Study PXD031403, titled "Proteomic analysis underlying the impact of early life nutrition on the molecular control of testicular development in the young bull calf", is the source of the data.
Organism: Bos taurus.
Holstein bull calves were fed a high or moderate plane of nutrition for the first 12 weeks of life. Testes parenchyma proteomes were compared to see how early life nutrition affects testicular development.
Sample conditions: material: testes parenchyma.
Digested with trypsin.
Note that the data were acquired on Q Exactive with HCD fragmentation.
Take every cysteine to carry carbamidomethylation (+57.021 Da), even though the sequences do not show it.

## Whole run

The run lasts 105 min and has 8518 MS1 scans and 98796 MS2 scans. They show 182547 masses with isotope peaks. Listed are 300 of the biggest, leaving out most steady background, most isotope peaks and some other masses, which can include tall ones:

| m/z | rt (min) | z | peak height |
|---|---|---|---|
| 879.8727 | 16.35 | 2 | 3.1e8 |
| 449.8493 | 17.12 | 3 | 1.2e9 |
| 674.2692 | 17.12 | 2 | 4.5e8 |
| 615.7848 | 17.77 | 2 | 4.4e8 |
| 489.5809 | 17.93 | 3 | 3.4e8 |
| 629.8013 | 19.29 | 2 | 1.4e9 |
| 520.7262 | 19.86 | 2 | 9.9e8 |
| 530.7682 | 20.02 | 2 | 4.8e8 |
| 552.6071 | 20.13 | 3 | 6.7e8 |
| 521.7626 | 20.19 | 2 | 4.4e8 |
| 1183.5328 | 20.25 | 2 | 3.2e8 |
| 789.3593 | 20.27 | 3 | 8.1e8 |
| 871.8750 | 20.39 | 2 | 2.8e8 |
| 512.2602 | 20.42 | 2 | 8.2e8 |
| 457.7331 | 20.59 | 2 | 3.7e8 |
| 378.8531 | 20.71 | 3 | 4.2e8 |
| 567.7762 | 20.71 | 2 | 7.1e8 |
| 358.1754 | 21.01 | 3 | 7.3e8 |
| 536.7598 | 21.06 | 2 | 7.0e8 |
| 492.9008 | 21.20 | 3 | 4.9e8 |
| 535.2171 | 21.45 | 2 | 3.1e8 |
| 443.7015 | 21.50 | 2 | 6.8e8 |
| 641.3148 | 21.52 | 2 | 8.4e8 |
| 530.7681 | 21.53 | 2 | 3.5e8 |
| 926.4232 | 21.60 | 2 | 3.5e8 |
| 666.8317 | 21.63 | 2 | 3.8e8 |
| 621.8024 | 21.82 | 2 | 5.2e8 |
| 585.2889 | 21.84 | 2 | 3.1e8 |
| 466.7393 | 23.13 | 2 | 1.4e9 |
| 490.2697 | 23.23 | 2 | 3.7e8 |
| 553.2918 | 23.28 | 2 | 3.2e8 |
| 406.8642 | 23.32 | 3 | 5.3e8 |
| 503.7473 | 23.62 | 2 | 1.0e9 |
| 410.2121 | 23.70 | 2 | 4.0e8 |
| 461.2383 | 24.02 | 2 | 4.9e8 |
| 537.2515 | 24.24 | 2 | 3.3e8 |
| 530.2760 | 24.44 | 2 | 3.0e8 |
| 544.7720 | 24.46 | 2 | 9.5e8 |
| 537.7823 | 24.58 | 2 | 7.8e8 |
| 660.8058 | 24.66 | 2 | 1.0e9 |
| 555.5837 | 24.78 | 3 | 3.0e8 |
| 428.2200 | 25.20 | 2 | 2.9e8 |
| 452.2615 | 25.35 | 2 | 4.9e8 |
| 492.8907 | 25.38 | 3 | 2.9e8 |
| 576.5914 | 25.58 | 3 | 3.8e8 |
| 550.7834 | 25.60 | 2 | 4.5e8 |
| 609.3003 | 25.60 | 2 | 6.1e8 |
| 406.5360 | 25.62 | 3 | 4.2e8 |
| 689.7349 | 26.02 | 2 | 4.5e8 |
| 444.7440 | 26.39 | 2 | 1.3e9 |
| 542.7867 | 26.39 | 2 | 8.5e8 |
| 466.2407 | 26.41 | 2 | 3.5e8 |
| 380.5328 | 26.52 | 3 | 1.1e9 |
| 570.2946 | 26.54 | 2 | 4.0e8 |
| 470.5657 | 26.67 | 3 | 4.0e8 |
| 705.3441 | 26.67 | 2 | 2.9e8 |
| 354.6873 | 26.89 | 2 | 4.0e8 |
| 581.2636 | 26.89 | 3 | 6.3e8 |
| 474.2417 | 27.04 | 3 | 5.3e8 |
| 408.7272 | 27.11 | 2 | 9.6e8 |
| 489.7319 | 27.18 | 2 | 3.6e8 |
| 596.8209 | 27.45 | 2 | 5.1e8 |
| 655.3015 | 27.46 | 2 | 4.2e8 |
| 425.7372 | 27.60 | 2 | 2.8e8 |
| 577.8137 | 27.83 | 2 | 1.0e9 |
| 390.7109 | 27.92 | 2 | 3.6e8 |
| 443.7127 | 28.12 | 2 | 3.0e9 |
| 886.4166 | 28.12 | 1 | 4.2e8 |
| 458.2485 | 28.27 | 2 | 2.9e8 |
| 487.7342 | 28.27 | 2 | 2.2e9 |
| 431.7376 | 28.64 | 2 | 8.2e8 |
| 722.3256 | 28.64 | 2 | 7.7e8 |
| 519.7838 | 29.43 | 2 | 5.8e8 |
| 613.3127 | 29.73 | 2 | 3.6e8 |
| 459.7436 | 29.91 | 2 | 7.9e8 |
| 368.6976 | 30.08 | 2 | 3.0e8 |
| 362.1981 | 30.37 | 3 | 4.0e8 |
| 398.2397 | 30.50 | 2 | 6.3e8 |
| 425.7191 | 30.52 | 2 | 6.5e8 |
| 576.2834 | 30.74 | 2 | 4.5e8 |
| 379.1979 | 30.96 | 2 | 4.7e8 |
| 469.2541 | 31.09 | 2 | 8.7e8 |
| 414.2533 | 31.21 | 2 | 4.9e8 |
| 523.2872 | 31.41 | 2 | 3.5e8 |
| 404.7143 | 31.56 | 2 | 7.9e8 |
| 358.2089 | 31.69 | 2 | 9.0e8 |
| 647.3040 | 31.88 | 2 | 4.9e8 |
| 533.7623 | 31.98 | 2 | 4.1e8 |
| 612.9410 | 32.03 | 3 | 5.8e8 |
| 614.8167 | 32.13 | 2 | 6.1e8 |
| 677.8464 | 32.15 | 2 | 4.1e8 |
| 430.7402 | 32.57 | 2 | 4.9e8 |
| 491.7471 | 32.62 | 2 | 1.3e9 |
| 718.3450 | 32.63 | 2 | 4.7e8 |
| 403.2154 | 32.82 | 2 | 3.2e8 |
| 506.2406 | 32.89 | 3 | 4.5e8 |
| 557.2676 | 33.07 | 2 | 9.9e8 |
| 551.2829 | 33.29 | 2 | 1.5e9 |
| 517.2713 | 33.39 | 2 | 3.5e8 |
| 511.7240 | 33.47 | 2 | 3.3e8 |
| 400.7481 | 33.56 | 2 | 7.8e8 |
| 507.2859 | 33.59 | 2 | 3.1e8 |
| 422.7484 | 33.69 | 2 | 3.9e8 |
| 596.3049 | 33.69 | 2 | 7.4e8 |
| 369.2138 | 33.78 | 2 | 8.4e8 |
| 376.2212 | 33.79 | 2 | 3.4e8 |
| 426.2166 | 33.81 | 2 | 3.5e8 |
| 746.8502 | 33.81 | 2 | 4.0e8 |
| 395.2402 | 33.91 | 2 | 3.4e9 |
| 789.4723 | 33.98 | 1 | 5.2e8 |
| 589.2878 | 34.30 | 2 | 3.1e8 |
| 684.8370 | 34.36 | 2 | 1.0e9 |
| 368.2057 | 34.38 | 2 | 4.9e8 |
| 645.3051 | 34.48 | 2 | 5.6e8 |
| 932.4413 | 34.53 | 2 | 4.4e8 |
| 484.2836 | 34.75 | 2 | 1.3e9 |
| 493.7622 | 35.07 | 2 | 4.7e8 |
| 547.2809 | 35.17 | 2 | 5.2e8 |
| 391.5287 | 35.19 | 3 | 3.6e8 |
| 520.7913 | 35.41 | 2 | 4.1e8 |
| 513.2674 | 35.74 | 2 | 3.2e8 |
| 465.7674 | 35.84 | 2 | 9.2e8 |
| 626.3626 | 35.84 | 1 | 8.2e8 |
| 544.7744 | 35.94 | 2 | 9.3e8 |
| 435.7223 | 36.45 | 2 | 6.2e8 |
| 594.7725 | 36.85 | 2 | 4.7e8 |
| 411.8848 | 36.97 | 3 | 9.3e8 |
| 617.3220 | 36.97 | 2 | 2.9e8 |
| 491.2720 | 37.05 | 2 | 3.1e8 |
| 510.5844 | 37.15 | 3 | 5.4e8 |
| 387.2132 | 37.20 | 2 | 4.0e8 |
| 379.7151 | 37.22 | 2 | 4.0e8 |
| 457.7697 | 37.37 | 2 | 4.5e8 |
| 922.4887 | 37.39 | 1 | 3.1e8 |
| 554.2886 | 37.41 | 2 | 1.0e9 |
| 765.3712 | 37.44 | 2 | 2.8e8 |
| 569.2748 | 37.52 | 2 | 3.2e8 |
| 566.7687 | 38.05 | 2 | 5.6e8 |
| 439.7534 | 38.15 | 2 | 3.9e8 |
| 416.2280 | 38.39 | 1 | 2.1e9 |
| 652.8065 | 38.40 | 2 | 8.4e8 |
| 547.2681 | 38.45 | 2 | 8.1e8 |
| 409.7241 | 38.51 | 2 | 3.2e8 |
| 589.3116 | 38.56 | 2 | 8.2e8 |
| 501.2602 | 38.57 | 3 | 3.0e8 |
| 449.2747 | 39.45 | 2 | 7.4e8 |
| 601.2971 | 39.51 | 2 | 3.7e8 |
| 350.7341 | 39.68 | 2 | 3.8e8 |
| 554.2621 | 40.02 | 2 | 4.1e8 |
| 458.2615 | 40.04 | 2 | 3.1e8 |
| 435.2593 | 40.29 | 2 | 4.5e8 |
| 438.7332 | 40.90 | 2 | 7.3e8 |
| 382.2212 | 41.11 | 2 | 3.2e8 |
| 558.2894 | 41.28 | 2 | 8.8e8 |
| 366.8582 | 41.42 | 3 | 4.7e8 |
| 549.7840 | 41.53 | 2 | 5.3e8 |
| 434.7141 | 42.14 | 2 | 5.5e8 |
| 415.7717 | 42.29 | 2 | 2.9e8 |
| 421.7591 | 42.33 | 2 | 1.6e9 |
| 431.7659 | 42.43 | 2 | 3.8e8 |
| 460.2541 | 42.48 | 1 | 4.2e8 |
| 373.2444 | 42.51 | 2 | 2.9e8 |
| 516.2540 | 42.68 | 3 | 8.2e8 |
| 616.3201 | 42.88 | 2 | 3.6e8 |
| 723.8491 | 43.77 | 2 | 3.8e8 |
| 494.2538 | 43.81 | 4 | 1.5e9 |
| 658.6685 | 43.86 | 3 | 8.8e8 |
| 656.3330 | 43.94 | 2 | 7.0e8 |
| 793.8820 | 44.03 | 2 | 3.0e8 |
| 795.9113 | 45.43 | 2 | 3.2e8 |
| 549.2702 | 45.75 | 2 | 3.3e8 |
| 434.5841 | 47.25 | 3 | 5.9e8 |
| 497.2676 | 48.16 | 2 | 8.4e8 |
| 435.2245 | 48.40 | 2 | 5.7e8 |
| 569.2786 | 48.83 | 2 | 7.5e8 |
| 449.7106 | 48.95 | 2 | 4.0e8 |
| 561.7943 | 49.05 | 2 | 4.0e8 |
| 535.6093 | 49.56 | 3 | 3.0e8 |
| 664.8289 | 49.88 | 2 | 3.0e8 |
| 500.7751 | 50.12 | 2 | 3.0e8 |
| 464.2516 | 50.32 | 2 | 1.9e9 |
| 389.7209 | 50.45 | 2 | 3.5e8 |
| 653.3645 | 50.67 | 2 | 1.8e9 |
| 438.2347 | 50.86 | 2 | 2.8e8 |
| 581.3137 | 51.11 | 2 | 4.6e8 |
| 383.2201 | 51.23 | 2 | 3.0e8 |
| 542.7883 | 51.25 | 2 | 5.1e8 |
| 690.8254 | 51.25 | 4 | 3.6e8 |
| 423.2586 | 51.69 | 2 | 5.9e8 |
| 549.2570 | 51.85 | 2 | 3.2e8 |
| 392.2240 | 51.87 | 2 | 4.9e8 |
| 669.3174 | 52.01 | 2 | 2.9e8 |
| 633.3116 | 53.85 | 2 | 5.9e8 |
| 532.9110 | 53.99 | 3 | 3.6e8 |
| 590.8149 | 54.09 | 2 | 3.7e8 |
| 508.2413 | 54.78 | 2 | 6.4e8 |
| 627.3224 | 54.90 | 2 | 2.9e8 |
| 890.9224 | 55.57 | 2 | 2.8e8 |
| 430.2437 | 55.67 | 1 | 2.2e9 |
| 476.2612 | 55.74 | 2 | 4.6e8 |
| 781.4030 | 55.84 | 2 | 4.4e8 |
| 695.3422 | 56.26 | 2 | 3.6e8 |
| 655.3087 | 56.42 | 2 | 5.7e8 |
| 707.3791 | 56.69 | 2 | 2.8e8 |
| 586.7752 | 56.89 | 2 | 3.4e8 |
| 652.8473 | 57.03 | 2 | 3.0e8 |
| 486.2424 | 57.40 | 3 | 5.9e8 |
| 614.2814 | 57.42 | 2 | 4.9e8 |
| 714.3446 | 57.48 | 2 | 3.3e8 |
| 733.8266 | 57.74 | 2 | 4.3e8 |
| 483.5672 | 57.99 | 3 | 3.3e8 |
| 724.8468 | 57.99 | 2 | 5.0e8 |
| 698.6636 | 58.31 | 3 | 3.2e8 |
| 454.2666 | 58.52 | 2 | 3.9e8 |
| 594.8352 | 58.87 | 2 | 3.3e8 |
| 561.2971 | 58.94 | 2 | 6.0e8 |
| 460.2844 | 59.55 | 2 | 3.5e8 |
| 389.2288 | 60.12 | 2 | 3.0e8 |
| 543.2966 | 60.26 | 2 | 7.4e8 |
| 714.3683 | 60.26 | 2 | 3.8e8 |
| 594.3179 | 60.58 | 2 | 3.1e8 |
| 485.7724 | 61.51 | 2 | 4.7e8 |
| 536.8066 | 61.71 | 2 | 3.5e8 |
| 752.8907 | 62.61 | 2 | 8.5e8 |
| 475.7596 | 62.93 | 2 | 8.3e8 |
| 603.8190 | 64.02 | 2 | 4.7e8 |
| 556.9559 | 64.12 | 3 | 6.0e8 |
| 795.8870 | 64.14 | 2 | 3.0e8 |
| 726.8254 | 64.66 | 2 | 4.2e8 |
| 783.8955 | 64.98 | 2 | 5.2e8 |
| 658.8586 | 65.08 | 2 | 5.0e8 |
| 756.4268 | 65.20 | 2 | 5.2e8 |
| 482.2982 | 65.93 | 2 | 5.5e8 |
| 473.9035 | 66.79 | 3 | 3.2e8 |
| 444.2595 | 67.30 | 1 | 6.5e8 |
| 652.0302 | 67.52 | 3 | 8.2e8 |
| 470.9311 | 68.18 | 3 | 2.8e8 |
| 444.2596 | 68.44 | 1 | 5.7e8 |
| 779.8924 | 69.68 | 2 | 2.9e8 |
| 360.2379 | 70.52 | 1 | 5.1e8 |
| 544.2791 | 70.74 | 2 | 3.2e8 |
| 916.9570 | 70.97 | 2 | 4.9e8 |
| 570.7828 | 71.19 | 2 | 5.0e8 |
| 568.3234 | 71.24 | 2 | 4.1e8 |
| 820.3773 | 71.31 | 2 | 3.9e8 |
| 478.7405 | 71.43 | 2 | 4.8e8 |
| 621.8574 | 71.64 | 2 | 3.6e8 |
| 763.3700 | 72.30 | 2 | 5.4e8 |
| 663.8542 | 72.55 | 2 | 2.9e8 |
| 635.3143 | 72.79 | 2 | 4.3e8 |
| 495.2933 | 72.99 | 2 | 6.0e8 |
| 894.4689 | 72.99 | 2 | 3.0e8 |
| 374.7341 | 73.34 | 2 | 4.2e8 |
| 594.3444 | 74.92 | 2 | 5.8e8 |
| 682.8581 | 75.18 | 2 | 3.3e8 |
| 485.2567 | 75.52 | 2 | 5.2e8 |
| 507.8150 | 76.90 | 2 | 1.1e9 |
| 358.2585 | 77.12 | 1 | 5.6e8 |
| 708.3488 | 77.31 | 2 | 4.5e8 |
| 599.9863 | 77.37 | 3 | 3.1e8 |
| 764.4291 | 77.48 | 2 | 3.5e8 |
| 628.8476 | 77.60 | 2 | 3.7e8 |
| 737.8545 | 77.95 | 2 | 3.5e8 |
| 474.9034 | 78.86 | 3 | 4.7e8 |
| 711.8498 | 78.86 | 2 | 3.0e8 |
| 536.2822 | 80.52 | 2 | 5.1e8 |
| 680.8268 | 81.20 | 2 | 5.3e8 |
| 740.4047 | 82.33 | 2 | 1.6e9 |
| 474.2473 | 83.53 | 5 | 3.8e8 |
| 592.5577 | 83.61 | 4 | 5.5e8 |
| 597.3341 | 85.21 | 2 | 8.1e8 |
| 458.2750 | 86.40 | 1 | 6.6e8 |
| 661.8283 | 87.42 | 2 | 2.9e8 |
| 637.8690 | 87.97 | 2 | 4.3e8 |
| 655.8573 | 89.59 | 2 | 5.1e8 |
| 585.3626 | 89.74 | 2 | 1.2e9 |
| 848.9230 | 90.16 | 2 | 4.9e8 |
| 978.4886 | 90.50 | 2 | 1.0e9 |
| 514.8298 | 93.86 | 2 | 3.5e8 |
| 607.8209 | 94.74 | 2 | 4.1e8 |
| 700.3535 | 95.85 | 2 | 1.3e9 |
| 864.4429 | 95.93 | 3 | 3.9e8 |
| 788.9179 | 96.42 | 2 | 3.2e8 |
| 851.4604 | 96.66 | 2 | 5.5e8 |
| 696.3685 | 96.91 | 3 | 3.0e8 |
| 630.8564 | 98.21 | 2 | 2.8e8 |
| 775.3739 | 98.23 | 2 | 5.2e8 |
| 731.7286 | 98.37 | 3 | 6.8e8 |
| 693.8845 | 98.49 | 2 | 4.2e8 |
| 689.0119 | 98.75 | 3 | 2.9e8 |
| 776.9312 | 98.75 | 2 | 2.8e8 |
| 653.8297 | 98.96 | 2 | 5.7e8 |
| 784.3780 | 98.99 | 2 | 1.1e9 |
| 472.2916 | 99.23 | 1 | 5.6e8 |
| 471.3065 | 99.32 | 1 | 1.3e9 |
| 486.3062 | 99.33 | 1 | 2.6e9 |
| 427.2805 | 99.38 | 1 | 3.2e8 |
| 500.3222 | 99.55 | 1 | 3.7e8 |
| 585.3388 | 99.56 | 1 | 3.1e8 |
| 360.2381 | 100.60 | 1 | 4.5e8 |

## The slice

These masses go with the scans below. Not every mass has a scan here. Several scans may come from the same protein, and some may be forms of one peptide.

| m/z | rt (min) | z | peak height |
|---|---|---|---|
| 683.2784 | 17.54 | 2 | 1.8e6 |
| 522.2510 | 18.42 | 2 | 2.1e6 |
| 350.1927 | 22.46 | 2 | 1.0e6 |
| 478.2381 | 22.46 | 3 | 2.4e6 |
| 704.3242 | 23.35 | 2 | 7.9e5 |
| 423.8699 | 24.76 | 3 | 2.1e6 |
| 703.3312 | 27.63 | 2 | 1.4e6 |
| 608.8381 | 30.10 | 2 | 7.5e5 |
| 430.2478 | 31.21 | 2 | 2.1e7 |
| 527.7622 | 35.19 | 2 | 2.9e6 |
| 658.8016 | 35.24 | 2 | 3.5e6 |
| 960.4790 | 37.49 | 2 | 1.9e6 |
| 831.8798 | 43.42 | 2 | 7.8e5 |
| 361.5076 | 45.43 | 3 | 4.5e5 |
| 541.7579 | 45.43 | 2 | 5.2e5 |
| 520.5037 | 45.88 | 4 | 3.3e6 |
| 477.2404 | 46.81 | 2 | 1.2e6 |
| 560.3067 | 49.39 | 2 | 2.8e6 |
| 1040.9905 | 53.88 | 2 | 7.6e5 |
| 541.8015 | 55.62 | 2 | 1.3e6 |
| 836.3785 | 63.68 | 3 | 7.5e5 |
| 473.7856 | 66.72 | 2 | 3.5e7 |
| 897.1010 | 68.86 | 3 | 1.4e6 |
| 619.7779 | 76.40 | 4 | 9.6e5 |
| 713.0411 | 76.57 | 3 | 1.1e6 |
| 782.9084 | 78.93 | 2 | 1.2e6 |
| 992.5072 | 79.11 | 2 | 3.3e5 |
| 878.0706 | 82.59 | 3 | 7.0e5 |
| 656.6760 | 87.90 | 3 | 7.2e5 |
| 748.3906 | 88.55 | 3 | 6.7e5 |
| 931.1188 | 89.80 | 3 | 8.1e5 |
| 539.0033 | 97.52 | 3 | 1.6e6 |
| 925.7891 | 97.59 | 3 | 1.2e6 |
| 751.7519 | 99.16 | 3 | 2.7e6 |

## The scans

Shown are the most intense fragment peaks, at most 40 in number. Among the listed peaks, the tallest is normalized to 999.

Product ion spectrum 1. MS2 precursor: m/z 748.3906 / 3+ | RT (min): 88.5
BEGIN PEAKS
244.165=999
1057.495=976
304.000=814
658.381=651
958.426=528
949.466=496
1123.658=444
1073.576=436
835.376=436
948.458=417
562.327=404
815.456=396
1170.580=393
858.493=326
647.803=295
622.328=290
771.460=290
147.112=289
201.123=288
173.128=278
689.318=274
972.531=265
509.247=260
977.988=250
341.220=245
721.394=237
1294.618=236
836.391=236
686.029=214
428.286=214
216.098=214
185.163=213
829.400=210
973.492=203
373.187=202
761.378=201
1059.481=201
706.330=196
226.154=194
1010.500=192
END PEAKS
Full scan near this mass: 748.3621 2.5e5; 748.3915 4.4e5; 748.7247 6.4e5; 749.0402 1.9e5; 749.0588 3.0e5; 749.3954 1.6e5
Marked peaks: 147.112 is y1, 244.165 is y2, 428.286 is y4, 658.381 is y6, 771.460 is y7, 858.493 is y8, 972.531 is y9, 1073.576 is y10, 958.426 is b8, 1057.495 is b9, 1170.580 is b10, 226.154 is y2-H2O, 173.128 is int SL-CO, 201.123 is int SL, 216.098 is int TN
Ranking:
1) ATYQEHVEVITNSLTEALPK: 99%
Protein: Outer kinetochore KNL1 complex subunit ZWINT (ZWINT, Q2TBH8)

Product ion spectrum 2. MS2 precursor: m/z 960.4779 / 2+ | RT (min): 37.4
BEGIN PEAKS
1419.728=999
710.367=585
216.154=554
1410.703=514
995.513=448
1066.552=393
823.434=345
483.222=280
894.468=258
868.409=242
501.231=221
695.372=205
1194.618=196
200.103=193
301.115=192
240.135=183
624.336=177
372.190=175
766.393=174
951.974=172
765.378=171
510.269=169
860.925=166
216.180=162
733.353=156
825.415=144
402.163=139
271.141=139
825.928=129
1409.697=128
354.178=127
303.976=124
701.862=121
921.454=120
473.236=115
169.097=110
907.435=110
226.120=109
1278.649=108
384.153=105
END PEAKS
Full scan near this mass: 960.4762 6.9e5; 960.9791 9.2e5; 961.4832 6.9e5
Marked peaks: 624.336 is y6, 695.372 is y7, 823.434 is y9, 894.468 is y10, 995.513 is y11, 1066.552 is y12, 1194.618 is y13, 1419.728 is y15, 710.367 is y15²⁺, 372.190 is b4, 501.231 is b5, 701.862 is y15-NH3²⁺, 354.178 is b4-H2O, 483.222 is b5-H2O, 907.435 is b9-H2O, 473.236 is a5, 951.974 is precursor-NH3²⁺, 200.103 is int QA, 226.120 is int PQ, 271.141 is int AGAA, 301.115 is int NGQ(+0.98), 402.163 is int TNGQ(+0.98)
Ranking:
1) VTNGQ(+0.98)PQQATAGAASGGYIK: 60%
2) VTN(+0.98)GQPQQATAGAASGGYIK: 25%
The peaks do not settle the modification site.
Protein: Synaptosomal-associated protein (SNAP23, A0ABZ3NNG4)

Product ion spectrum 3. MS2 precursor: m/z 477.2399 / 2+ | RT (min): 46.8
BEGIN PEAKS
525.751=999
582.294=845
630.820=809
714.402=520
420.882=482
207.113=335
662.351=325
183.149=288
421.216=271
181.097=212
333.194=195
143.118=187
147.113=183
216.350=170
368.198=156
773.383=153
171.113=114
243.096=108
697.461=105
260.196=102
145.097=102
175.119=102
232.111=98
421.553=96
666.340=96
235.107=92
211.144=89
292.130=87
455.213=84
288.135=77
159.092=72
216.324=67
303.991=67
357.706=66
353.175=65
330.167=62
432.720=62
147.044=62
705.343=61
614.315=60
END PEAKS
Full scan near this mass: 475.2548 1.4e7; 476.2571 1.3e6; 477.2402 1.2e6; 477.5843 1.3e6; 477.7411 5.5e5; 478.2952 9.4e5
Marked peaks: 147.113 is y1, 333.194 is y2, 662.351 is y5, 292.130 is b2, 773.383 is y6-NH3, 159.092 is W immonium
Ranking:
1) YQSLEWK: 90%
Protein: ATP-binding cassette sub-family B member 6 (ABCB6, A5D7P7)

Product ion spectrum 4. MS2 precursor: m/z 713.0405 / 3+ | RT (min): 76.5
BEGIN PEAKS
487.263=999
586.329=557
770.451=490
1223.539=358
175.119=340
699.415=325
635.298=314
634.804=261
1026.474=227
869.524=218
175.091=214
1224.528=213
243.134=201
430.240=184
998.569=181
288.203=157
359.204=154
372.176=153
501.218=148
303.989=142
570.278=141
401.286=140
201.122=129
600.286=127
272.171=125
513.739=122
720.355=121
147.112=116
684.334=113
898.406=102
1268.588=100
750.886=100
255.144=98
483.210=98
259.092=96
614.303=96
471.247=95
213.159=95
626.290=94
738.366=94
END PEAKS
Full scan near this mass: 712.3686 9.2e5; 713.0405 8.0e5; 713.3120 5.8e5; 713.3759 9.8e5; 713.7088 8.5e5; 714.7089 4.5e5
Marked peaks: 175.119 is y1, 272.171 is y2, 359.204 is y3, 430.240 is y4, 487.263 is y5, 586.329 is y6, 699.415 is y7, 770.451 is y8, 869.524 is y9, 998.569 is y10, 750.886 is y14²⁺, 898.406 is b8, 1026.474 is b9, 513.739 is b9²⁺, 570.278 is b10²⁺, 1268.588 is b11, 634.804 is b11²⁺, 684.334 is b12²⁺, 255.144 is y2-NH3, 626.290 is b11-NH3²⁺, 213.159 is int LV, 243.134 is int LE
Ranking:
1) LLHSADTCQLEVALVGASPR: 99%
Protein: Glycosylated lysosomal membrane protein (GLMP, Q0P5L7)

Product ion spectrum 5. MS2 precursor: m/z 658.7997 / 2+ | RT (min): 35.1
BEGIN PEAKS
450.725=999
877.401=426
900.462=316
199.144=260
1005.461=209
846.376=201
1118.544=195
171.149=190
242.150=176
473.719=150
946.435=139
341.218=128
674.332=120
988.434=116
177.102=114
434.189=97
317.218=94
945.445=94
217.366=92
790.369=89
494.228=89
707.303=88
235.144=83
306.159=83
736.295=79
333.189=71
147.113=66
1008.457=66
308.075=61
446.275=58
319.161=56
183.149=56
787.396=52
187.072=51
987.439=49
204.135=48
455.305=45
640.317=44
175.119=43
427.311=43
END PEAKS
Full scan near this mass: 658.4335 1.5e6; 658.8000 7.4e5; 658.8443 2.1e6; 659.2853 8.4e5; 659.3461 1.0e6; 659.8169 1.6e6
Marked peaks: 175.119 is y1, 306.159 is y2, 674.332 is y6, 846.376 is y8, 945.445 is y9, 187.072 is b2
Ranking:
1) GEGQVGDGPVDMR: 90%
Protein: GATA zinc finger domain containing 2A (GATAD2A, A0A3S5ZPD8)
Apparently also in the isolation window: VVIQSNDDIASR (2+), giving 199.144 is b2, 333.189 is y3, 446.275 is y4, 790.369 is y7, 877.401 is y8, 1005.461 is y9, 1118.544 is y10

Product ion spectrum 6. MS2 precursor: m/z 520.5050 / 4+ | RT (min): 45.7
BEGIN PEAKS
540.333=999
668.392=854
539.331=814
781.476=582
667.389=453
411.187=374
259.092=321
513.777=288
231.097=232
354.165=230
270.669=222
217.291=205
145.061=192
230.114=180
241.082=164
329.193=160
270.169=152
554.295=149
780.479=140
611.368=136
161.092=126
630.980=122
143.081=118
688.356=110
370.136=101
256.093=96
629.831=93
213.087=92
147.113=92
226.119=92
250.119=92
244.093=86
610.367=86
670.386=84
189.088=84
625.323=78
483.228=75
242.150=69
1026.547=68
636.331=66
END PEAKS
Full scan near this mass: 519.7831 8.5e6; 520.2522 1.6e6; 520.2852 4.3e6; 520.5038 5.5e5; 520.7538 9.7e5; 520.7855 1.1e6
Marked peaks: 147.113 is y1, 554.295 is y4, 625.323 is y5, 629.831 is y11²⁺, 630.980 is y17³⁺, 189.088 is b2, 161.092 is a2
Ranking:
1) STSSSYHAPAVTQHAPYFK: 70%
Protein: Thioredoxin-dependent peroxide reductase, mitochondrial (PRDX3, P35705), if the peptide is right

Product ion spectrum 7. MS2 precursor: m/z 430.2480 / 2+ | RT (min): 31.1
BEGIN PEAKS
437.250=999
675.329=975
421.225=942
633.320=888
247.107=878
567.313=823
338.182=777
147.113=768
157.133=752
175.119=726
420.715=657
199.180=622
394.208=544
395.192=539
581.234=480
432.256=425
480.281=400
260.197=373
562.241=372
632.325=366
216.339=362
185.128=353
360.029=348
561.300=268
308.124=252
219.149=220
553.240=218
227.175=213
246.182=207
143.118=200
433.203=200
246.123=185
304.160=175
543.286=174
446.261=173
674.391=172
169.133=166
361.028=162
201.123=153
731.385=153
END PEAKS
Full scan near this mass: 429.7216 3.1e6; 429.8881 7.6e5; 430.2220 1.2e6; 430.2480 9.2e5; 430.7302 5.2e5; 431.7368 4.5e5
Marked peaks: 175.119 is y1, 304.160 is y2, 433.203 is y3, 633.320 is y5, 227.175 is b2, 199.180 is a2
Ranking:
1) ILSLEER: 60%

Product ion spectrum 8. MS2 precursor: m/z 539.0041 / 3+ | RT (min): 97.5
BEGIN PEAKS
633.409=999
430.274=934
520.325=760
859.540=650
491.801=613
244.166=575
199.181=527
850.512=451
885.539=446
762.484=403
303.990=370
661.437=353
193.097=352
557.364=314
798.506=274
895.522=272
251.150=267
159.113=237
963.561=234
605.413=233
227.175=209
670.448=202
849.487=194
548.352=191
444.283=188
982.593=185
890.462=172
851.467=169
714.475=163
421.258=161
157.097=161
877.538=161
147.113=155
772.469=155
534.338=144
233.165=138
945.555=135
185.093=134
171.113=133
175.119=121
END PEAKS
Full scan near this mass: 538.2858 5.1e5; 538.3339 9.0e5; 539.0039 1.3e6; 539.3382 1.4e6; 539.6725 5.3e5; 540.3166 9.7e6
Marked peaks: 147.113 is y1, 244.166 is y2, 444.283 is y4, 557.364 is y5, 670.448 is y6, 798.506 is y8, 885.539 is y9, 982.593 is y10, 491.801 is y10²⁺, 251.150 is b2, 520.325 is b5, 633.409 is b6, 945.555 is b10, 605.413 is a6, 157.097 is int VG, 171.113 is int GL, 185.093 is int PS, 199.181 is int LL-CO, 227.175 is int LL
Ranking:
1) HLLVGLPSGAILSLPK: 98%
Protein: ER membrane protein complex subunit 1 (EMC1, A0A3Q1M901)

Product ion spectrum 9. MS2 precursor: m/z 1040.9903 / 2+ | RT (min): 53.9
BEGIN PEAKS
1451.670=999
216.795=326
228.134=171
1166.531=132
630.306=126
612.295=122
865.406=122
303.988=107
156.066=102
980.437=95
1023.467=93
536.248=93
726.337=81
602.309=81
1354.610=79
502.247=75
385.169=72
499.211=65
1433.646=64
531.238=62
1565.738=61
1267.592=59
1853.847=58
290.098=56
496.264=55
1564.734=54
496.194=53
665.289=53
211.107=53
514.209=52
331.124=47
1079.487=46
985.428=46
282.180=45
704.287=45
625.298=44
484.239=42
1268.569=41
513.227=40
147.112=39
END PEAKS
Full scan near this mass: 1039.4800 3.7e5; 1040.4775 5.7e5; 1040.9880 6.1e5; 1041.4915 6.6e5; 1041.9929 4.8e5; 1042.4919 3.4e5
Marked peaks: 147.112 is y1, 536.248 is y4, 665.289 is y5, 865.406 is y7, 980.437 is y8, 1079.487 is y9, 1166.531 is y10, 1267.592 is y11, 1354.610 is y12, 1451.670 is y13, 726.337 is y13²⁺, 1564.734 is y14, 1853.847 is y17, 228.134 is b2, 630.306 is b6, 625.298 is y11-H2O²⁺, 1433.646 is y13-H2O, 211.107 is b2-NH3, 499.211 is b5-H2O, 612.295 is b6-H2O, 985.428 is b10-NH3, 602.309 is a6, 290.098 is int SDS, 331.124 is int QSD, 1565.738 is y14 M+1
Ranking:
1) VQSDSLPSTSVDSLETCQK: 99%
Protein: Sentrin-specific protease 7 (SENP7, A7MBJ2)

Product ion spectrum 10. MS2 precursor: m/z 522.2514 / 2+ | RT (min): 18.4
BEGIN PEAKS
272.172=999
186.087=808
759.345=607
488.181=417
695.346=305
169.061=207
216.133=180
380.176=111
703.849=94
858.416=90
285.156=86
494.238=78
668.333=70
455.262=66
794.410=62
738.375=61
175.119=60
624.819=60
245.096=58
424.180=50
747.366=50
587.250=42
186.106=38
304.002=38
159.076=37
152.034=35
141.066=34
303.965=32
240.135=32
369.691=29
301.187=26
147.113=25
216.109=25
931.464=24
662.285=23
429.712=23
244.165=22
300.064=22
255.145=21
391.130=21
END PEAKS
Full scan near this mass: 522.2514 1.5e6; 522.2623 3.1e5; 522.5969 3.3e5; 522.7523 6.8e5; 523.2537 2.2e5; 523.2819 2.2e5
Marked peaks: 175.119 is y1, 272.172 is y2, 759.345 is y6, 380.176 is y6²⁺, 858.416 is y7, 429.712 is y7²⁺, 186.087 is b2, 285.156 is b3, 255.145 is y2-NH3, 695.346 is y6-CH4SO, 794.410 is y7-CH4SO, 169.061 is b2-NH3, 245.096 is int PM(+15.99), 391.130 is int M(+15.99)QD, 488.181 is int PM(+15.99)QD
Ranking:
1) GQVPM(+15.99)QDPR: 99%
Protein: Cleavage stimulation factor subunit 2 (CSTF2, Q8HXM1)

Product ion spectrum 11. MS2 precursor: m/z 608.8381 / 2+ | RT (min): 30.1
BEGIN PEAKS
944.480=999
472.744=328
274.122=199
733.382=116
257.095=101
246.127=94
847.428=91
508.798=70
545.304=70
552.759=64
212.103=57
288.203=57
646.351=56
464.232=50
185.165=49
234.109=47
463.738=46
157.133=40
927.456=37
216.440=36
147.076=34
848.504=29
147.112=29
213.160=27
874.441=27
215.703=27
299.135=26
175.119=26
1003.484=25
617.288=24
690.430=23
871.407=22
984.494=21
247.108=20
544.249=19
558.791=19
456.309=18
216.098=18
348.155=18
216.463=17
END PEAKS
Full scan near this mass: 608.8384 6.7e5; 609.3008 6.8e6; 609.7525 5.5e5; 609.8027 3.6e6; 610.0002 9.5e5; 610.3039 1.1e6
Marked peaks: 147.112 is y1, 690.430 is y6, 848.504 is y8, 508.798 is y10²⁺
Ranking:
1) AEPASAPHPVLK: 75%
Protein: GATA zinc finger domain containing 2A (GATAD2A, A0A3S5ZPD8), if the peptide is right

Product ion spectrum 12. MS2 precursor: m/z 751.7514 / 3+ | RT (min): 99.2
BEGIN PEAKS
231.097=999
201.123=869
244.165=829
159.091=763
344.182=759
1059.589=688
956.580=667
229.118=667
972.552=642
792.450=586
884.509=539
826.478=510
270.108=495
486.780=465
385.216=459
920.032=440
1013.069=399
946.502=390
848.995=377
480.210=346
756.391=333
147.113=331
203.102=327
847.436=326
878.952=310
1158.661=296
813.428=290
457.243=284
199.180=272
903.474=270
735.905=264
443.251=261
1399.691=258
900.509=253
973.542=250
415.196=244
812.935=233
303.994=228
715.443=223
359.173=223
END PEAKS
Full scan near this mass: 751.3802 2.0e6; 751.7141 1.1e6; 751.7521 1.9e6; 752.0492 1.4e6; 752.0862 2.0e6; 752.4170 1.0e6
Marked peaks: 147.113 is y1, 244.165 is y2, 735.905 is y13²⁺, 792.450 is y14²⁺, 848.995 is y15²⁺, 884.509 is y16²⁺, 920.032 is y17²⁺, 1013.069 is y18²⁺, 229.118 is b2, 415.196 is b3, 201.123 is a2, 159.091 is W immonium
Ranking:
1) VEWAALLEAADHLHLIQVPK: 90%
Protein: Multifunctional methyltransferase subunit TRM112-like protein (TRMT112, Q2KIA2)

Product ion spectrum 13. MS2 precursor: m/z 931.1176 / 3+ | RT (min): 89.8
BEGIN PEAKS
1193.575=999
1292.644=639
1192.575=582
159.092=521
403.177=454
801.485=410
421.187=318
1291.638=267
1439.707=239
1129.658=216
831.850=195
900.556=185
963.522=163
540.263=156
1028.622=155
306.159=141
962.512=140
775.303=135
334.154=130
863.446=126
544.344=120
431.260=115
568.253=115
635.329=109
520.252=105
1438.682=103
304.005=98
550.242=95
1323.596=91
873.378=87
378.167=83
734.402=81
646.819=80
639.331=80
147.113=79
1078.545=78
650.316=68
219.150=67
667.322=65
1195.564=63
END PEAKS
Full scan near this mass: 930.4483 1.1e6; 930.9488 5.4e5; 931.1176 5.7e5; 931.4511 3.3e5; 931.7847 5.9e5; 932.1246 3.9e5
Marked peaks: 147.113 is y1, 431.260 is y4, 544.344 is y5, 801.485 is y8, 900.556 is y9, 1028.622 is y10, 1129.658 is y11, 775.303 is b13²⁺, 831.850 is b14²⁺, 873.378 is b15-H2O²⁺
Ranking:
1) ITNDAREDEM(+15.99)EDNLTQVGSILGNLK: 90%
Protein: Synaptosomal-associated protein (SNAP23, A0ABZ3NNG4)

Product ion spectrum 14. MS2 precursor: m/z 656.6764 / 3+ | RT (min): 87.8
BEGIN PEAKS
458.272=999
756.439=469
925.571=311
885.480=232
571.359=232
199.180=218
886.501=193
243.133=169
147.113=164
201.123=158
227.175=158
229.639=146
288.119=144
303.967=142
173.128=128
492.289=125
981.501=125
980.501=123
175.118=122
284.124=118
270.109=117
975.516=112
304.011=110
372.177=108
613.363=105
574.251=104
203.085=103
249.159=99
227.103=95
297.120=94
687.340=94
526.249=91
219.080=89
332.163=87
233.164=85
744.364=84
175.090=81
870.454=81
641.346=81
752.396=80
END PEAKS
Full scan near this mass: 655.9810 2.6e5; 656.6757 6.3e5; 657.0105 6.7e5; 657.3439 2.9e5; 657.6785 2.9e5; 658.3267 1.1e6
Marked peaks: 175.118 is y1, 458.272 is y4, 229.639 is y4²⁺, 571.359 is y5, 756.439 is y7, 885.480 is y8, 641.346 is y12²⁺, 203.085 is b2, 574.251 is b5, 687.340 is b6, 744.364 is b7, 175.090 is a2, 227.103 is int PE, 243.133 is int IE, 284.124 is int GPE, 372.177 is int IEE, 526.249 is int PELEG
Ranking:
1) AMIEEIGPELEGQIPVSR: 99%
Protein: MHC class II DM alpha-chain (BoLA-DMA, Q30261)

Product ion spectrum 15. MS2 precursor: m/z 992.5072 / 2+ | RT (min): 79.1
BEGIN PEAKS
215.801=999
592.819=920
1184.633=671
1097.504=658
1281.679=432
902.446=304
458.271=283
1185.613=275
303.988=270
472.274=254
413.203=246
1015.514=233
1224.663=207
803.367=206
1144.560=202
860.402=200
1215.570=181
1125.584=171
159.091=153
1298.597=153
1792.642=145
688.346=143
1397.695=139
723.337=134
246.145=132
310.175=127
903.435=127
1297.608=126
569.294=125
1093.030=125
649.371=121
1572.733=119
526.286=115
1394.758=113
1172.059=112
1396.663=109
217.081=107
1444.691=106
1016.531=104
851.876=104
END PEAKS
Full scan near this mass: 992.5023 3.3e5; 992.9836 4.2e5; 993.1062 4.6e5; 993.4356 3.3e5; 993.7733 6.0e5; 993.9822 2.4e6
Marked peaks: 458.271 is y4, 1224.663 is y11, 1281.679 is y12, 1394.758 is y13
Ranking:
1) AM(+15.99)IEEIGPELEGQIPVSR: 60%
Protein: MHC class II DM alpha-chain (BoLA-DMA, Q30261), if the peptide is right

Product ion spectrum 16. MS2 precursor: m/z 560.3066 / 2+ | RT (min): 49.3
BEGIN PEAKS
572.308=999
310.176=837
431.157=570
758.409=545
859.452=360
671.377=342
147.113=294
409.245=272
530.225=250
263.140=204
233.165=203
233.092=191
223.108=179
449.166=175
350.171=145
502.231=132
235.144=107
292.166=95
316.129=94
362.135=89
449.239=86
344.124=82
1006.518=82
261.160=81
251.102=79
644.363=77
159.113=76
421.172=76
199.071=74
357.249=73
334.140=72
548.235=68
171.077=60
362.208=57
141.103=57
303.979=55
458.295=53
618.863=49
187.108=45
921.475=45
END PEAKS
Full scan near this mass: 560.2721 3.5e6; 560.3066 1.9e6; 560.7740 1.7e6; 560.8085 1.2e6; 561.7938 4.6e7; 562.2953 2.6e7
Marked peaks: 147.113 is y1, 357.249 is y3, 458.295 is y4, 644.363 is y6, 859.452 is y8, 1006.518 is y9, 261.160 is b2, 233.165 is a2
Ranking:
1) IFSQADTPLK: 99%
Protein: Long-chain-fatty-acid--CoA ligase (ACSL6, A0A3Q1ME91)

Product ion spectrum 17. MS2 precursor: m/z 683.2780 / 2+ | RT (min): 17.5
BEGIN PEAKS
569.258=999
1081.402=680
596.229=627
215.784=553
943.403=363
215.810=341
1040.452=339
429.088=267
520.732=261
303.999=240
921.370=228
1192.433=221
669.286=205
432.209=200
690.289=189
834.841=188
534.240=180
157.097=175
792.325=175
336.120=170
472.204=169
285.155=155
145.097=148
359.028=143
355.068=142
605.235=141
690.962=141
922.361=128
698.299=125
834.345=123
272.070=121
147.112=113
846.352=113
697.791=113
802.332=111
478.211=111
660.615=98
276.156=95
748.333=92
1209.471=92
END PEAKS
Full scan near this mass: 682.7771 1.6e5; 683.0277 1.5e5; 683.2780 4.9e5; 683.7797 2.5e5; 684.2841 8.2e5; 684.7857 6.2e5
Marked peaks: 147.112 is y1, 276.156 is y2, 534.240 is y4, 792.325 is y6, 921.370 is y7, 1081.402 is y8, 1209.471 is y9, 605.235 is y9²⁺, 157.097 is b2, 285.155 is b3, 1192.433 is y9-NH3, 596.229 is y9-H2O²⁺
Ranking:
1) GVQCEEEEEEK: 99%
Protein: Gephyrin (GPHN, A0A3Q1N4F3)

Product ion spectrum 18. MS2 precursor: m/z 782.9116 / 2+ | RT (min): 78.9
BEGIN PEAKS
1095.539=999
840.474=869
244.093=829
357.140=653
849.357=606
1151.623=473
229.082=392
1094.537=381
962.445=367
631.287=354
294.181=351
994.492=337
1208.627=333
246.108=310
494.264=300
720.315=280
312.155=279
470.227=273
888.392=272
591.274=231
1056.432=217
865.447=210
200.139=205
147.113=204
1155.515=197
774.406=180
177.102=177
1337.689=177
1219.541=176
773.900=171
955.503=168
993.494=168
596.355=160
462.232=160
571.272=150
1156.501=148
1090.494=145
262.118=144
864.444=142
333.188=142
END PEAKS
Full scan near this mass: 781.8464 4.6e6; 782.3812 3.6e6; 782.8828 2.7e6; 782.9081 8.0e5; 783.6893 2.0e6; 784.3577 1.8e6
Marked peaks: 596.355 is y5, 840.474 is y7, 955.503 is y8, 1151.623 is y10, 1337.689 is y12, 200.139 is a2, 773.900 is precursor-H2O²⁺, 774.406 is precursor-NH3²⁺
Ranking:
1) QVDAPVDPFPLNPR: 90%
Protein: Pre-rRNA-processing protein TSR1 homolog (TSR1, F1MSR6)
Apparently also in the isolation window: M(+15.99)QQNIQELEEQLEEEESAR (3+), giving 333.188 is y3, 462.232 is y4, 591.274 is y5, 631.287 is b5, 720.315 is y6, 849.357 is y7, 888.392 is b7, 962.445 is y8, 1219.541 is y10

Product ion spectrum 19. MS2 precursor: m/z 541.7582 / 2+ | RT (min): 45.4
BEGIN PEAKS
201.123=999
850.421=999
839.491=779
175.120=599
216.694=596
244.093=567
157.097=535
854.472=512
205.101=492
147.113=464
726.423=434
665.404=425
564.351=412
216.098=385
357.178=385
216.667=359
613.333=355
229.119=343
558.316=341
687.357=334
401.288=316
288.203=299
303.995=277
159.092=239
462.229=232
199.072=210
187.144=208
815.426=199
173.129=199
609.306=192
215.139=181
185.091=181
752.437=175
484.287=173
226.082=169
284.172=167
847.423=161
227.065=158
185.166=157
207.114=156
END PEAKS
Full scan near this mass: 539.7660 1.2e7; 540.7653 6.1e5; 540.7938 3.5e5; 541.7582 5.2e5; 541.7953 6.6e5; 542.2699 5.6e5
Marked peaks: 175.120 is y1, 558.316 is y4, 687.357 is y5, 850.421 is y6, 205.101 is a2
Ranking:
1) TMYEVFHR: 98%
Protein: Long-chain-fatty-acid--CoA ligase (ACSL6, A0A3Q1ME91)

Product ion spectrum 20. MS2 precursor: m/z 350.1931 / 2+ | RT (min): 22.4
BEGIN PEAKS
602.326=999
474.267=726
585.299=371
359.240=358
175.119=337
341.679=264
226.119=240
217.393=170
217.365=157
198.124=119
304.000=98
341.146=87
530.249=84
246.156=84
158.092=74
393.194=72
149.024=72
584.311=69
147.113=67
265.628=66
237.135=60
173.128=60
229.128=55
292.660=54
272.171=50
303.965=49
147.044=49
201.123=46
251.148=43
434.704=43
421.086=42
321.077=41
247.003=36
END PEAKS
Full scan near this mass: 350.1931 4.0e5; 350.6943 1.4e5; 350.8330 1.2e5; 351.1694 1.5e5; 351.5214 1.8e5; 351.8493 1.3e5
Marked peaks: 175.119 is y1, 246.156 is y2, 359.240 is y3, 602.326 is y6, 341.146 is b4, 158.092 is y1-NH3, 229.128 is y2-NH3, 584.311 is y6-H2O, 585.299 is y6-NH3, 292.660 is y6-H2O²⁺, 341.679 is precursor-NH3²⁺
Ranking:
1) PGDALAR: 55%

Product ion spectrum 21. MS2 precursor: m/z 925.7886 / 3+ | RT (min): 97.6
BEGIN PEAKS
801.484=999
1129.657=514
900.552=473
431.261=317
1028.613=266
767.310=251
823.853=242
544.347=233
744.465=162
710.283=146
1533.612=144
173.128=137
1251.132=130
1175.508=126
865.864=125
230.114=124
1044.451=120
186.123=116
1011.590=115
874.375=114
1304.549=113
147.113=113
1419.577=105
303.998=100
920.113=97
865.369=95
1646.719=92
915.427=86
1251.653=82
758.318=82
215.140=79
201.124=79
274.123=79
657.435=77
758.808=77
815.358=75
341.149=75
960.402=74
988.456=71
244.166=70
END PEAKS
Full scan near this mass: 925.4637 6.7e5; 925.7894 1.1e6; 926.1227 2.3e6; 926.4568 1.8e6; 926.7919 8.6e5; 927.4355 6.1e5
Compared with scan 13, this peptide measures about 15.99 Da lighter. Shared peaks include scan 13's y1, y4, y5, y8, y9, y10 and y11. Shifted by that mass, divided by the ion's charge: that scan's b13²⁺ to 767.310, b14²⁺ to 823.853.
Marked peaks: 147.113 is y1, 431.261 is y4, 544.347 is y5, 657.435 is y6, 744.465 is y7, 801.484 is y8, 900.552 is y9, 1028.613 is y10, 1129.657 is y11, 215.140 is b2, 915.427 is b8, 1044.451 is b9, 1175.508 is b10, 1304.549 is b11, 1419.577 is b12, 710.283 is b12²⁺, 1533.612 is b13, 767.310 is b13²⁺, 1646.719 is b14, 823.853 is b14²⁺, 874.375 is b15²⁺, 1011.590 is y10-NH3, 758.318 is b13-H2O²⁺, 758.808 is b13-NH3²⁺, 865.369 is b15-H2O²⁺, 865.864 is b15-NH3²⁺, 920.113 is precursor-NH3³⁺, 173.128 is int SI-CO, 201.124 is int SI, 230.114 is int TQ
Ranking:
1) ITNDAREDEMEDNLTQVGSILGNLK: 99%
Protein: Synaptosomal-associated protein (SNAP23, A0ABZ3NNG4)

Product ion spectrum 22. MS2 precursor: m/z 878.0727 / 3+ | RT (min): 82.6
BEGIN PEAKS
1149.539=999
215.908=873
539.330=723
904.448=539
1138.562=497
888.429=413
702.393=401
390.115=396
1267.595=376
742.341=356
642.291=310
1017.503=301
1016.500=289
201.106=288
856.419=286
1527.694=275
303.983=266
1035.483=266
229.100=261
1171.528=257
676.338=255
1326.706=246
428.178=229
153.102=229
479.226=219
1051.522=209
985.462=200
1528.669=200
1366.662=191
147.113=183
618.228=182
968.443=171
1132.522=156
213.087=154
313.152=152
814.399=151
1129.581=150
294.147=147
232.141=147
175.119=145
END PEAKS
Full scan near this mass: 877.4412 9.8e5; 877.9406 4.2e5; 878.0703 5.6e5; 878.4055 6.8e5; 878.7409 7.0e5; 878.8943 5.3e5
Marked peaks: 147.113 is y1, 294.147 is y2, 479.226 is y4, 642.291 is y5, 856.419 is y7, 985.462 is y8, 1171.528 is y10, 742.341 is y13²⁺, 676.338 is b6, 888.429 is b8, 1035.483 is b9, 1149.539 is b10, 968.443 is y8-NH3, 1132.522 is b10-NH3, 313.152 is int PSQ, 428.178 is int PSQD
Ranking:
1) GSIRDFPDFNPSQDAETLYNAM(+15.99)K: 99%
Protein: Annexin A6 (ANXA6, P79134)

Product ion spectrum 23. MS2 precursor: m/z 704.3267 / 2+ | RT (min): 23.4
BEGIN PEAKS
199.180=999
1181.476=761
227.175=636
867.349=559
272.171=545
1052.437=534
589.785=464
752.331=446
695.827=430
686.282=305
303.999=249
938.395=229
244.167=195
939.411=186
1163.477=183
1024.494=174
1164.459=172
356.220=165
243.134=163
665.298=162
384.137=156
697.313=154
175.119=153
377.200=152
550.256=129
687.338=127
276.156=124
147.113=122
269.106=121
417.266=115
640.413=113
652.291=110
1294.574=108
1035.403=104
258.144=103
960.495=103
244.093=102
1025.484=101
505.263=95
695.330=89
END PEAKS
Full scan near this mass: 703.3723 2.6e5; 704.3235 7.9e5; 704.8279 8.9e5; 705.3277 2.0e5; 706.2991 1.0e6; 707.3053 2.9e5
Marked peaks: 147.113 is y1, 276.156 is y2, 377.200 is y3, 505.263 is y4, 665.298 is y5, 752.331 is y6, 867.349 is y7, 938.395 is y8, 1052.437 is y9, 1181.476 is y10, 1294.574 is y11, 227.175 is b2, 356.220 is b3, 258.144 is y2-H2O, 1035.403 is y9-NH3, 1163.477 is y10-H2O, 1164.459 is y10-NH3, 199.180 is a2, 695.330 is precursor-H2O²⁺, 243.134 is int LE, 244.093 is int EN
Ranking:
1) ILENADSCQTEK: 99%
Protein: Ribosome assembly protein METTL17, mitochondrial (METTL17, Q2TBP8)

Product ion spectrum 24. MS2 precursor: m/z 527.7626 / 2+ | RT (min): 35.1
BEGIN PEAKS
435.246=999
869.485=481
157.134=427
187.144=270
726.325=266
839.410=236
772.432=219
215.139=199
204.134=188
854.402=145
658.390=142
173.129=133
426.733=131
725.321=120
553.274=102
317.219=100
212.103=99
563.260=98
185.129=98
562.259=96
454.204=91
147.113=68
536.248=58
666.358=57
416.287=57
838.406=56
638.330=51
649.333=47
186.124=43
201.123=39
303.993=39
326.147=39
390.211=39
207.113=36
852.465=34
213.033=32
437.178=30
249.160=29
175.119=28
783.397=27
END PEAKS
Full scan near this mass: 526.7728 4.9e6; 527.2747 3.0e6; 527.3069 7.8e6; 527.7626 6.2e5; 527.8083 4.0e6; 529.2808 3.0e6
Marked peaks: 175.119 is y1, 638.330 is y6, 854.402 is y8, 201.123 is b2, 173.129 is a2
Ranking:
1) SISEGTFSAR: 90%
Protein: Glypican 4 (GPC4, F1MCX1)

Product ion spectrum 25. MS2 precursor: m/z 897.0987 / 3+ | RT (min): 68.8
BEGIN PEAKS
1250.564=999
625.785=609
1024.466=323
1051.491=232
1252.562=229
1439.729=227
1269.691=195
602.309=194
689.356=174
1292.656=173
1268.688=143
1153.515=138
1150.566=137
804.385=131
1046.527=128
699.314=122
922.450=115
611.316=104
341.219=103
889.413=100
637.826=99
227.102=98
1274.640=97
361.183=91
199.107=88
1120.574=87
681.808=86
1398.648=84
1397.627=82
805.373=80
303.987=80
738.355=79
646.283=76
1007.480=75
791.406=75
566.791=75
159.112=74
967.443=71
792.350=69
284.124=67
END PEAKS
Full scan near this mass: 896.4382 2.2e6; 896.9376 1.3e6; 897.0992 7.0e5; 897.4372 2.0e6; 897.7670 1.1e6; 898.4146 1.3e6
Marked peaks: 361.183 is y3, 689.356 is y6, 804.385 is y7, 967.443 is y8, 1024.466 is y9, 1153.515 is y10, 1250.564 is y11, 625.785 is y11²⁺, 1397.627 is y12, 699.314 is y12²⁺, 791.406 is b9, 1007.480 is b11, 1120.574 is b12, 611.316 is b13²⁺, 1292.656 is b14, 1439.729 is b15, 1051.491 is b21²⁺, 889.413 is b10-NH3, 602.309 is b13-H2O²⁺, 1274.640 is b14-H2O, 637.826 is b14-H2O²⁺, 199.107 is int PE-CO, 227.102 is int PE, 284.124 is int PEG
Ranking:
1) AAAQAAGIHDTITAFPEGYDTQVGER: 99%
Protein: ATP-binding cassette sub-family B member 6 (ABCB6, A5D7P7)

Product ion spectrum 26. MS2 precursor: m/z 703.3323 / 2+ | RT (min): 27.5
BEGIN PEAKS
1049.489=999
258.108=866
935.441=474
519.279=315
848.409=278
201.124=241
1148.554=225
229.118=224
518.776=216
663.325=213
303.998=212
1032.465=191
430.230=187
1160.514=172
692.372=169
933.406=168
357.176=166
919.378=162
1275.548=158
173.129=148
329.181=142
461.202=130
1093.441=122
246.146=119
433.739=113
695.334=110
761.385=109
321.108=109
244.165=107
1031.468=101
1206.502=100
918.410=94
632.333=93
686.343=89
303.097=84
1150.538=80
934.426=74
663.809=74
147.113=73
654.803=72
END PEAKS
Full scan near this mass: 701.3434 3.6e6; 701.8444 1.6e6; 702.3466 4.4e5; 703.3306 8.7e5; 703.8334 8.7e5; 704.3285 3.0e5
Marked peaks: 246.146 is y2, 632.333 is y5, 761.385 is y6, 848.409 is y7, 935.441 is y8, 1049.489 is y9, 1148.554 is y10, 258.108 is b3, 357.176 is b4, 1160.514 is b11, 229.118 is y2-NH3, 329.181 is y3-H2O, 918.410 is y8-NH3, 1031.468 is y9-H2O, 1032.465 is y9-NH3
Ranking:
1) GAEVNSSERETNI: 99%
Protein: Monocarboxylate transporter 2 (SLC16A7, Q2EF45)

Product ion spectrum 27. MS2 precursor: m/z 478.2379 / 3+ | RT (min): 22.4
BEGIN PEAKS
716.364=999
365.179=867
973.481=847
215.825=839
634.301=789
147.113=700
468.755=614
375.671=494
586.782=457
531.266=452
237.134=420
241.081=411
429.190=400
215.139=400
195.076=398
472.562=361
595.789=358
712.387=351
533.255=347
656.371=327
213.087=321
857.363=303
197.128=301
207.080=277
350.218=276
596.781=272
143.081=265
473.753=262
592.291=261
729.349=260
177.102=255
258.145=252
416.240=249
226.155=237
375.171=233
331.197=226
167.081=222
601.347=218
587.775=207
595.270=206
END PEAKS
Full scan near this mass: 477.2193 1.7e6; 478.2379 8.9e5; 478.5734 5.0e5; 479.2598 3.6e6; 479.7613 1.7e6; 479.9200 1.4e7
Marked peaks: 147.113 is y1, 533.255 is y4, 634.301 is y5, 973.481 is y8, 258.145 is y2-NH3, 207.080 is a2, 472.562 is precursor-NH3³⁺
Ranking:
1) M(+15.99)SPKPELTEEQK: 90%
Protein: Centrin-2 (CETN2, Q2TBN3)

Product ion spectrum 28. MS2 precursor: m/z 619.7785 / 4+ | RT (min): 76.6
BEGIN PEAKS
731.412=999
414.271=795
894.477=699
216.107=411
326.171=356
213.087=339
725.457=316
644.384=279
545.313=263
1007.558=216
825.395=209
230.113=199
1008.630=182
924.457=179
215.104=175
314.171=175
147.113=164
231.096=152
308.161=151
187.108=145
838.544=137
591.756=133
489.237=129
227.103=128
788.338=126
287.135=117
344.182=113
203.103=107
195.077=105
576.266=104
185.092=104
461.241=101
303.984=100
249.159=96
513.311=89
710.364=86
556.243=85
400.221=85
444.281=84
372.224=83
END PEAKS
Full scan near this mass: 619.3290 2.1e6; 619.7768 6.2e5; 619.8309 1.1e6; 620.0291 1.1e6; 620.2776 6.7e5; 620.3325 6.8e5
Marked peaks: 147.113 is y1, 556.243 is y4, 788.338 is y20³⁺
Ranking:
1) LPEFADWAHQHGDTSDIM(+15.99)FDK: 60%
Protein: MHC class II DM alpha-chain (BoLA-DMA, Q30261), if the peptide is right
Apparently also in the isolation window: ETLYSVMPGLK (2+), giving 231.096 is b2, 344.182 is b3, 414.271 is y4, 545.313 is y5, 644.384 is y6, 731.412 is y7, 894.477 is y8, 1007.558 is y9

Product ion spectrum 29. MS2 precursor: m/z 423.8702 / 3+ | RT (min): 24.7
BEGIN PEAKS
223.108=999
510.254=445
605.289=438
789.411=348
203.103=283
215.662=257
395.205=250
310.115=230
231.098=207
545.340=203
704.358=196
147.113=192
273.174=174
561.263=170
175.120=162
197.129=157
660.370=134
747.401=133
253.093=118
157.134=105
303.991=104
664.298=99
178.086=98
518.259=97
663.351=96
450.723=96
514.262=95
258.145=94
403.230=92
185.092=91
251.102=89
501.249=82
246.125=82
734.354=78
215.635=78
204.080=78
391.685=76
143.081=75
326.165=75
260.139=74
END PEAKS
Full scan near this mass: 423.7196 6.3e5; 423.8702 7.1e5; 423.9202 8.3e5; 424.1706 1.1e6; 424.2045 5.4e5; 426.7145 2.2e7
Marked peaks: 147.113 is y1, 545.340 is y4, 273.174 is y4²⁺, 660.370 is y5, 789.411 is y6, 395.205 is y6²⁺, 510.254 is y8²⁺, 251.102 is b2, 258.145 is y2-H2O, 450.723 is y7-H2O²⁺, 501.249 is y8-H2O²⁺, 223.108 is a2, 203.103 is int TE-CO, 231.098 is int TE, 514.262 is int EDLR
Ranking:
1) SYTEEDLREK: 99%
Protein: RNA-binding protein 45 (RBM45, A0AAF6DMI1)

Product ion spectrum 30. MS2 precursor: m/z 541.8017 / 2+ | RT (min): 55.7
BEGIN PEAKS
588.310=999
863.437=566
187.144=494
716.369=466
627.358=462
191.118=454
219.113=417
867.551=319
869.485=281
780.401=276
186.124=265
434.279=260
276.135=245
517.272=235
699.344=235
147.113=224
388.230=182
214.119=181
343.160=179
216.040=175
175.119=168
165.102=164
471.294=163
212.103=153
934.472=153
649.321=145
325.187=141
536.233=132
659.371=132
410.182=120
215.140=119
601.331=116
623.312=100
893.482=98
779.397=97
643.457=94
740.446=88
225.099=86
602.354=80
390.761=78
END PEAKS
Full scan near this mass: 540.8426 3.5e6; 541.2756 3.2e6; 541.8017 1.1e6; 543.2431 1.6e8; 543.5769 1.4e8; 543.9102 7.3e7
Marked peaks: 175.119 is y1, 627.358 is y5, 740.446 is y6, 869.485 is y7, 214.119 is b2, 343.160 is b3, 186.124 is a2
Ranking:
1) NVEIPQLNR: 98%
Protein: MMS19 nucleotide excision repair protein homolog (MMS19, E1BP36)
Apparently also in the isolation window: FAFQAEVNR (2+), giving 219.113 is b2, 388.230 is y3, 517.272 is y4, 588.310 is y5, 716.369 is y6, 863.437 is y7, 934.472 is y8

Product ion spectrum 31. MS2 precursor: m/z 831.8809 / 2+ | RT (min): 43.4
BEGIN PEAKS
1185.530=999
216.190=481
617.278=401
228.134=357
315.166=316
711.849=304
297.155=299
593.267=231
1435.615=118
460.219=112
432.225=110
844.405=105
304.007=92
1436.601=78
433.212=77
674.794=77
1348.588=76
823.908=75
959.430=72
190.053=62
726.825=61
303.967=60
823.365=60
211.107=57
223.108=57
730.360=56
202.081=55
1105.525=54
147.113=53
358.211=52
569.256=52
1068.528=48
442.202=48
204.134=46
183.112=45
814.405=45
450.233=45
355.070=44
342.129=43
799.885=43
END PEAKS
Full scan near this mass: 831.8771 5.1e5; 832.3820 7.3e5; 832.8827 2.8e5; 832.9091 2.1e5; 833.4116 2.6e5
Marked peaks: 147.113 is y1, 617.278 is y5, 730.360 is y6, 844.405 is y7, 959.430 is y8, 1185.530 is y10, 593.267 is y10²⁺, 1348.588 is y11, 674.794 is y11²⁺, 1435.615 is y12, 228.134 is b2, 315.166 is b3, 211.107 is b2-NH3, 297.155 is b3-H2O, 460.219 is b4-H2O, 823.365 is precursor-NH3²⁺, 202.081 is int NS, 342.129 is int PED, 569.256 is int PEDNL
Ranking:
1) INSYPEDNLPDEEK: 99%
Protein: Mitogen-activated protein kinase kinase kinase kinase (MAP4K5, A0A3Q1M9L7)

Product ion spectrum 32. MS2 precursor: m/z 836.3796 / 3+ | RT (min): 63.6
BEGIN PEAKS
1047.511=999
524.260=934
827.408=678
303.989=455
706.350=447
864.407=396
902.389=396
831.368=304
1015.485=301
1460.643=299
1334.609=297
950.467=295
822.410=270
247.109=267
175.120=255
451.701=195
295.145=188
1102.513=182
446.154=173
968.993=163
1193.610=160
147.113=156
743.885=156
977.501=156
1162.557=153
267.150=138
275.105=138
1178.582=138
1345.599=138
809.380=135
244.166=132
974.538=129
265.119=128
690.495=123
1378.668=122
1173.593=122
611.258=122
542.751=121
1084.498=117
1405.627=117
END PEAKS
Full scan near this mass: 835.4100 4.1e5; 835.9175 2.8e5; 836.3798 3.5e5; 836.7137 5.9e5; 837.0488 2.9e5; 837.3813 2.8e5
Marked peaks: 175.120 is y1, 822.410 is y6, 950.467 is y8, 1047.511 is y9, 524.260 is y9²⁺, 1162.557 is y10, 1334.609 is y12, 1405.627 is y13, 831.368 is b7, 902.389 is b8, 451.701 is b8²⁺, 1015.485 is b9, 1102.513 is b10, 1345.599 is b13, 1460.643 is b14, 1084.498 is b10-H2O, 542.751 is b10-H2O²⁺
Ranking:
1) EREEGTEALSAGDDPGAEEEFLR: 90%
Protein: Family with sequence similarity 98 member C (FAM98C, G3N060)

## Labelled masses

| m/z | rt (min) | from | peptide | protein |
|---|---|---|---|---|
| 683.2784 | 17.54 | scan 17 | GVQCEEEEEEK | GPHN |
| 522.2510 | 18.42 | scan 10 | GQVPM(+15.99)QDPR | CSTF2 |
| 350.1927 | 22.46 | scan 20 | PGDALAR (uncertain) | - |
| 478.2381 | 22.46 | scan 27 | M(+15.99)SPKPELTEEQK | CETN2 |
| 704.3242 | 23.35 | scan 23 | ILENADSCQTEK | METTL17 |
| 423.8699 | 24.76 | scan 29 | SYTEEDLREK | RBM45 |
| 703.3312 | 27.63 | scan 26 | GAEVNSSERETNI | SLC16A7 |
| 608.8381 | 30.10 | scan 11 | AEPASAPHPVLK (uncertain) | GATAD2A, if the peptide is right |
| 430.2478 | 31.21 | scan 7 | ILSLEER (uncertain) | - |
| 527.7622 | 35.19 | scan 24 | SISEGTFSAR | GPC4 |
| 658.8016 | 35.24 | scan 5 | GEGQVGDGPVDMR | GATAD2A |
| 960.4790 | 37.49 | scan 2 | VTNGQ(+0.98)PQQATAGAASGGYIK (site uncertain) | SNAP23 |
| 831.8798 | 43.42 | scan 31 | INSYPEDNLPDEEK | MAP4K5 |
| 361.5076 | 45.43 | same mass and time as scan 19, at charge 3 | TMYEVFHR | ACSL6 |
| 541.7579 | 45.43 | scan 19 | TMYEVFHR | ACSL6 |
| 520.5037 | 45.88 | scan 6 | STSSSYHAPAVTQHAPYFK (uncertain) | PRDX3, if the peptide is right |
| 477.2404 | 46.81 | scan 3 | YQSLEWK | ABCB6 |
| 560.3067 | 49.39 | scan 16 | IFSQADTPLK | ACSL6 |
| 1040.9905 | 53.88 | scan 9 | VQSDSLPSTSVDSLETCQK | SENP7 |
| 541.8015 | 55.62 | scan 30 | NVEIPQLNR | MMS19 |
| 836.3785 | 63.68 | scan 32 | EREEGTEALSAGDDPGAEEEFLR | FAM98C |
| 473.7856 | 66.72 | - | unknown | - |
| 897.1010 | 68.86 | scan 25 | AAAQAAGIHDTITAFPEGYDTQVGER | ABCB6 |
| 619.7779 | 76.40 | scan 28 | LPEFADWAHQHGDTSDIM(+15.99)FDK (uncertain) | BoLA-DMA, if the peptide is right |
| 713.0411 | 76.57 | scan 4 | LLHSADTCQLEVALVGASPR | GLMP |
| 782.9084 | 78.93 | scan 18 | QVDAPVDPFPLNPR | TSR1 |
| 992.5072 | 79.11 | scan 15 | AM(+15.99)IEEIGPELEGQIPVSR (uncertain) | BoLA-DMA, if the peptide is right |
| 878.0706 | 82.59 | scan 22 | GSIRDFPDFNPSQDAETLYNAM(+15.99)K | ANXA6 |
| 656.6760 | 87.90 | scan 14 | AMIEEIGPELEGQIPVSR | BoLA-DMA |
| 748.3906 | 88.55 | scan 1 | ATYQEHVEVITNSLTEALPK | ZWINT |
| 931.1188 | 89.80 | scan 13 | ITNDAREDEM(+15.99)EDNLTQVGSILGNLK | SNAP23 |
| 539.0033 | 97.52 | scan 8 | HLLVGLPSGAILSLPK | EMC1 |
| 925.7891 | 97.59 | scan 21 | ITNDAREDEMEDNLTQVGSILGNLK | SNAP23 |
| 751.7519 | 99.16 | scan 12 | VEWAALLEAADHLHLIQVPK | TRMT112 |

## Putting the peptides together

- Scans 2, 13 and 21: 2 peptides of Synaptosomal-associated protein (SNAP23, A0ABZ3NNG4). These scans cover residues 133-152 and 154-178 of its 222 residues.
- Scans 3 and 25: 2 peptides of ATP-binding cassette sub-family B member 6 (ABCB6, A5D7P7). These scans cover residues 485-491 and 700-725 of its 843 residues.
- Scans 16 and 19: 2 peptides of Long-chain-fatty-acid--CoA ligase (ACSL6, A0A3Q1ME91). These scans cover residues 113-120 and 399-408 of its 719 residues.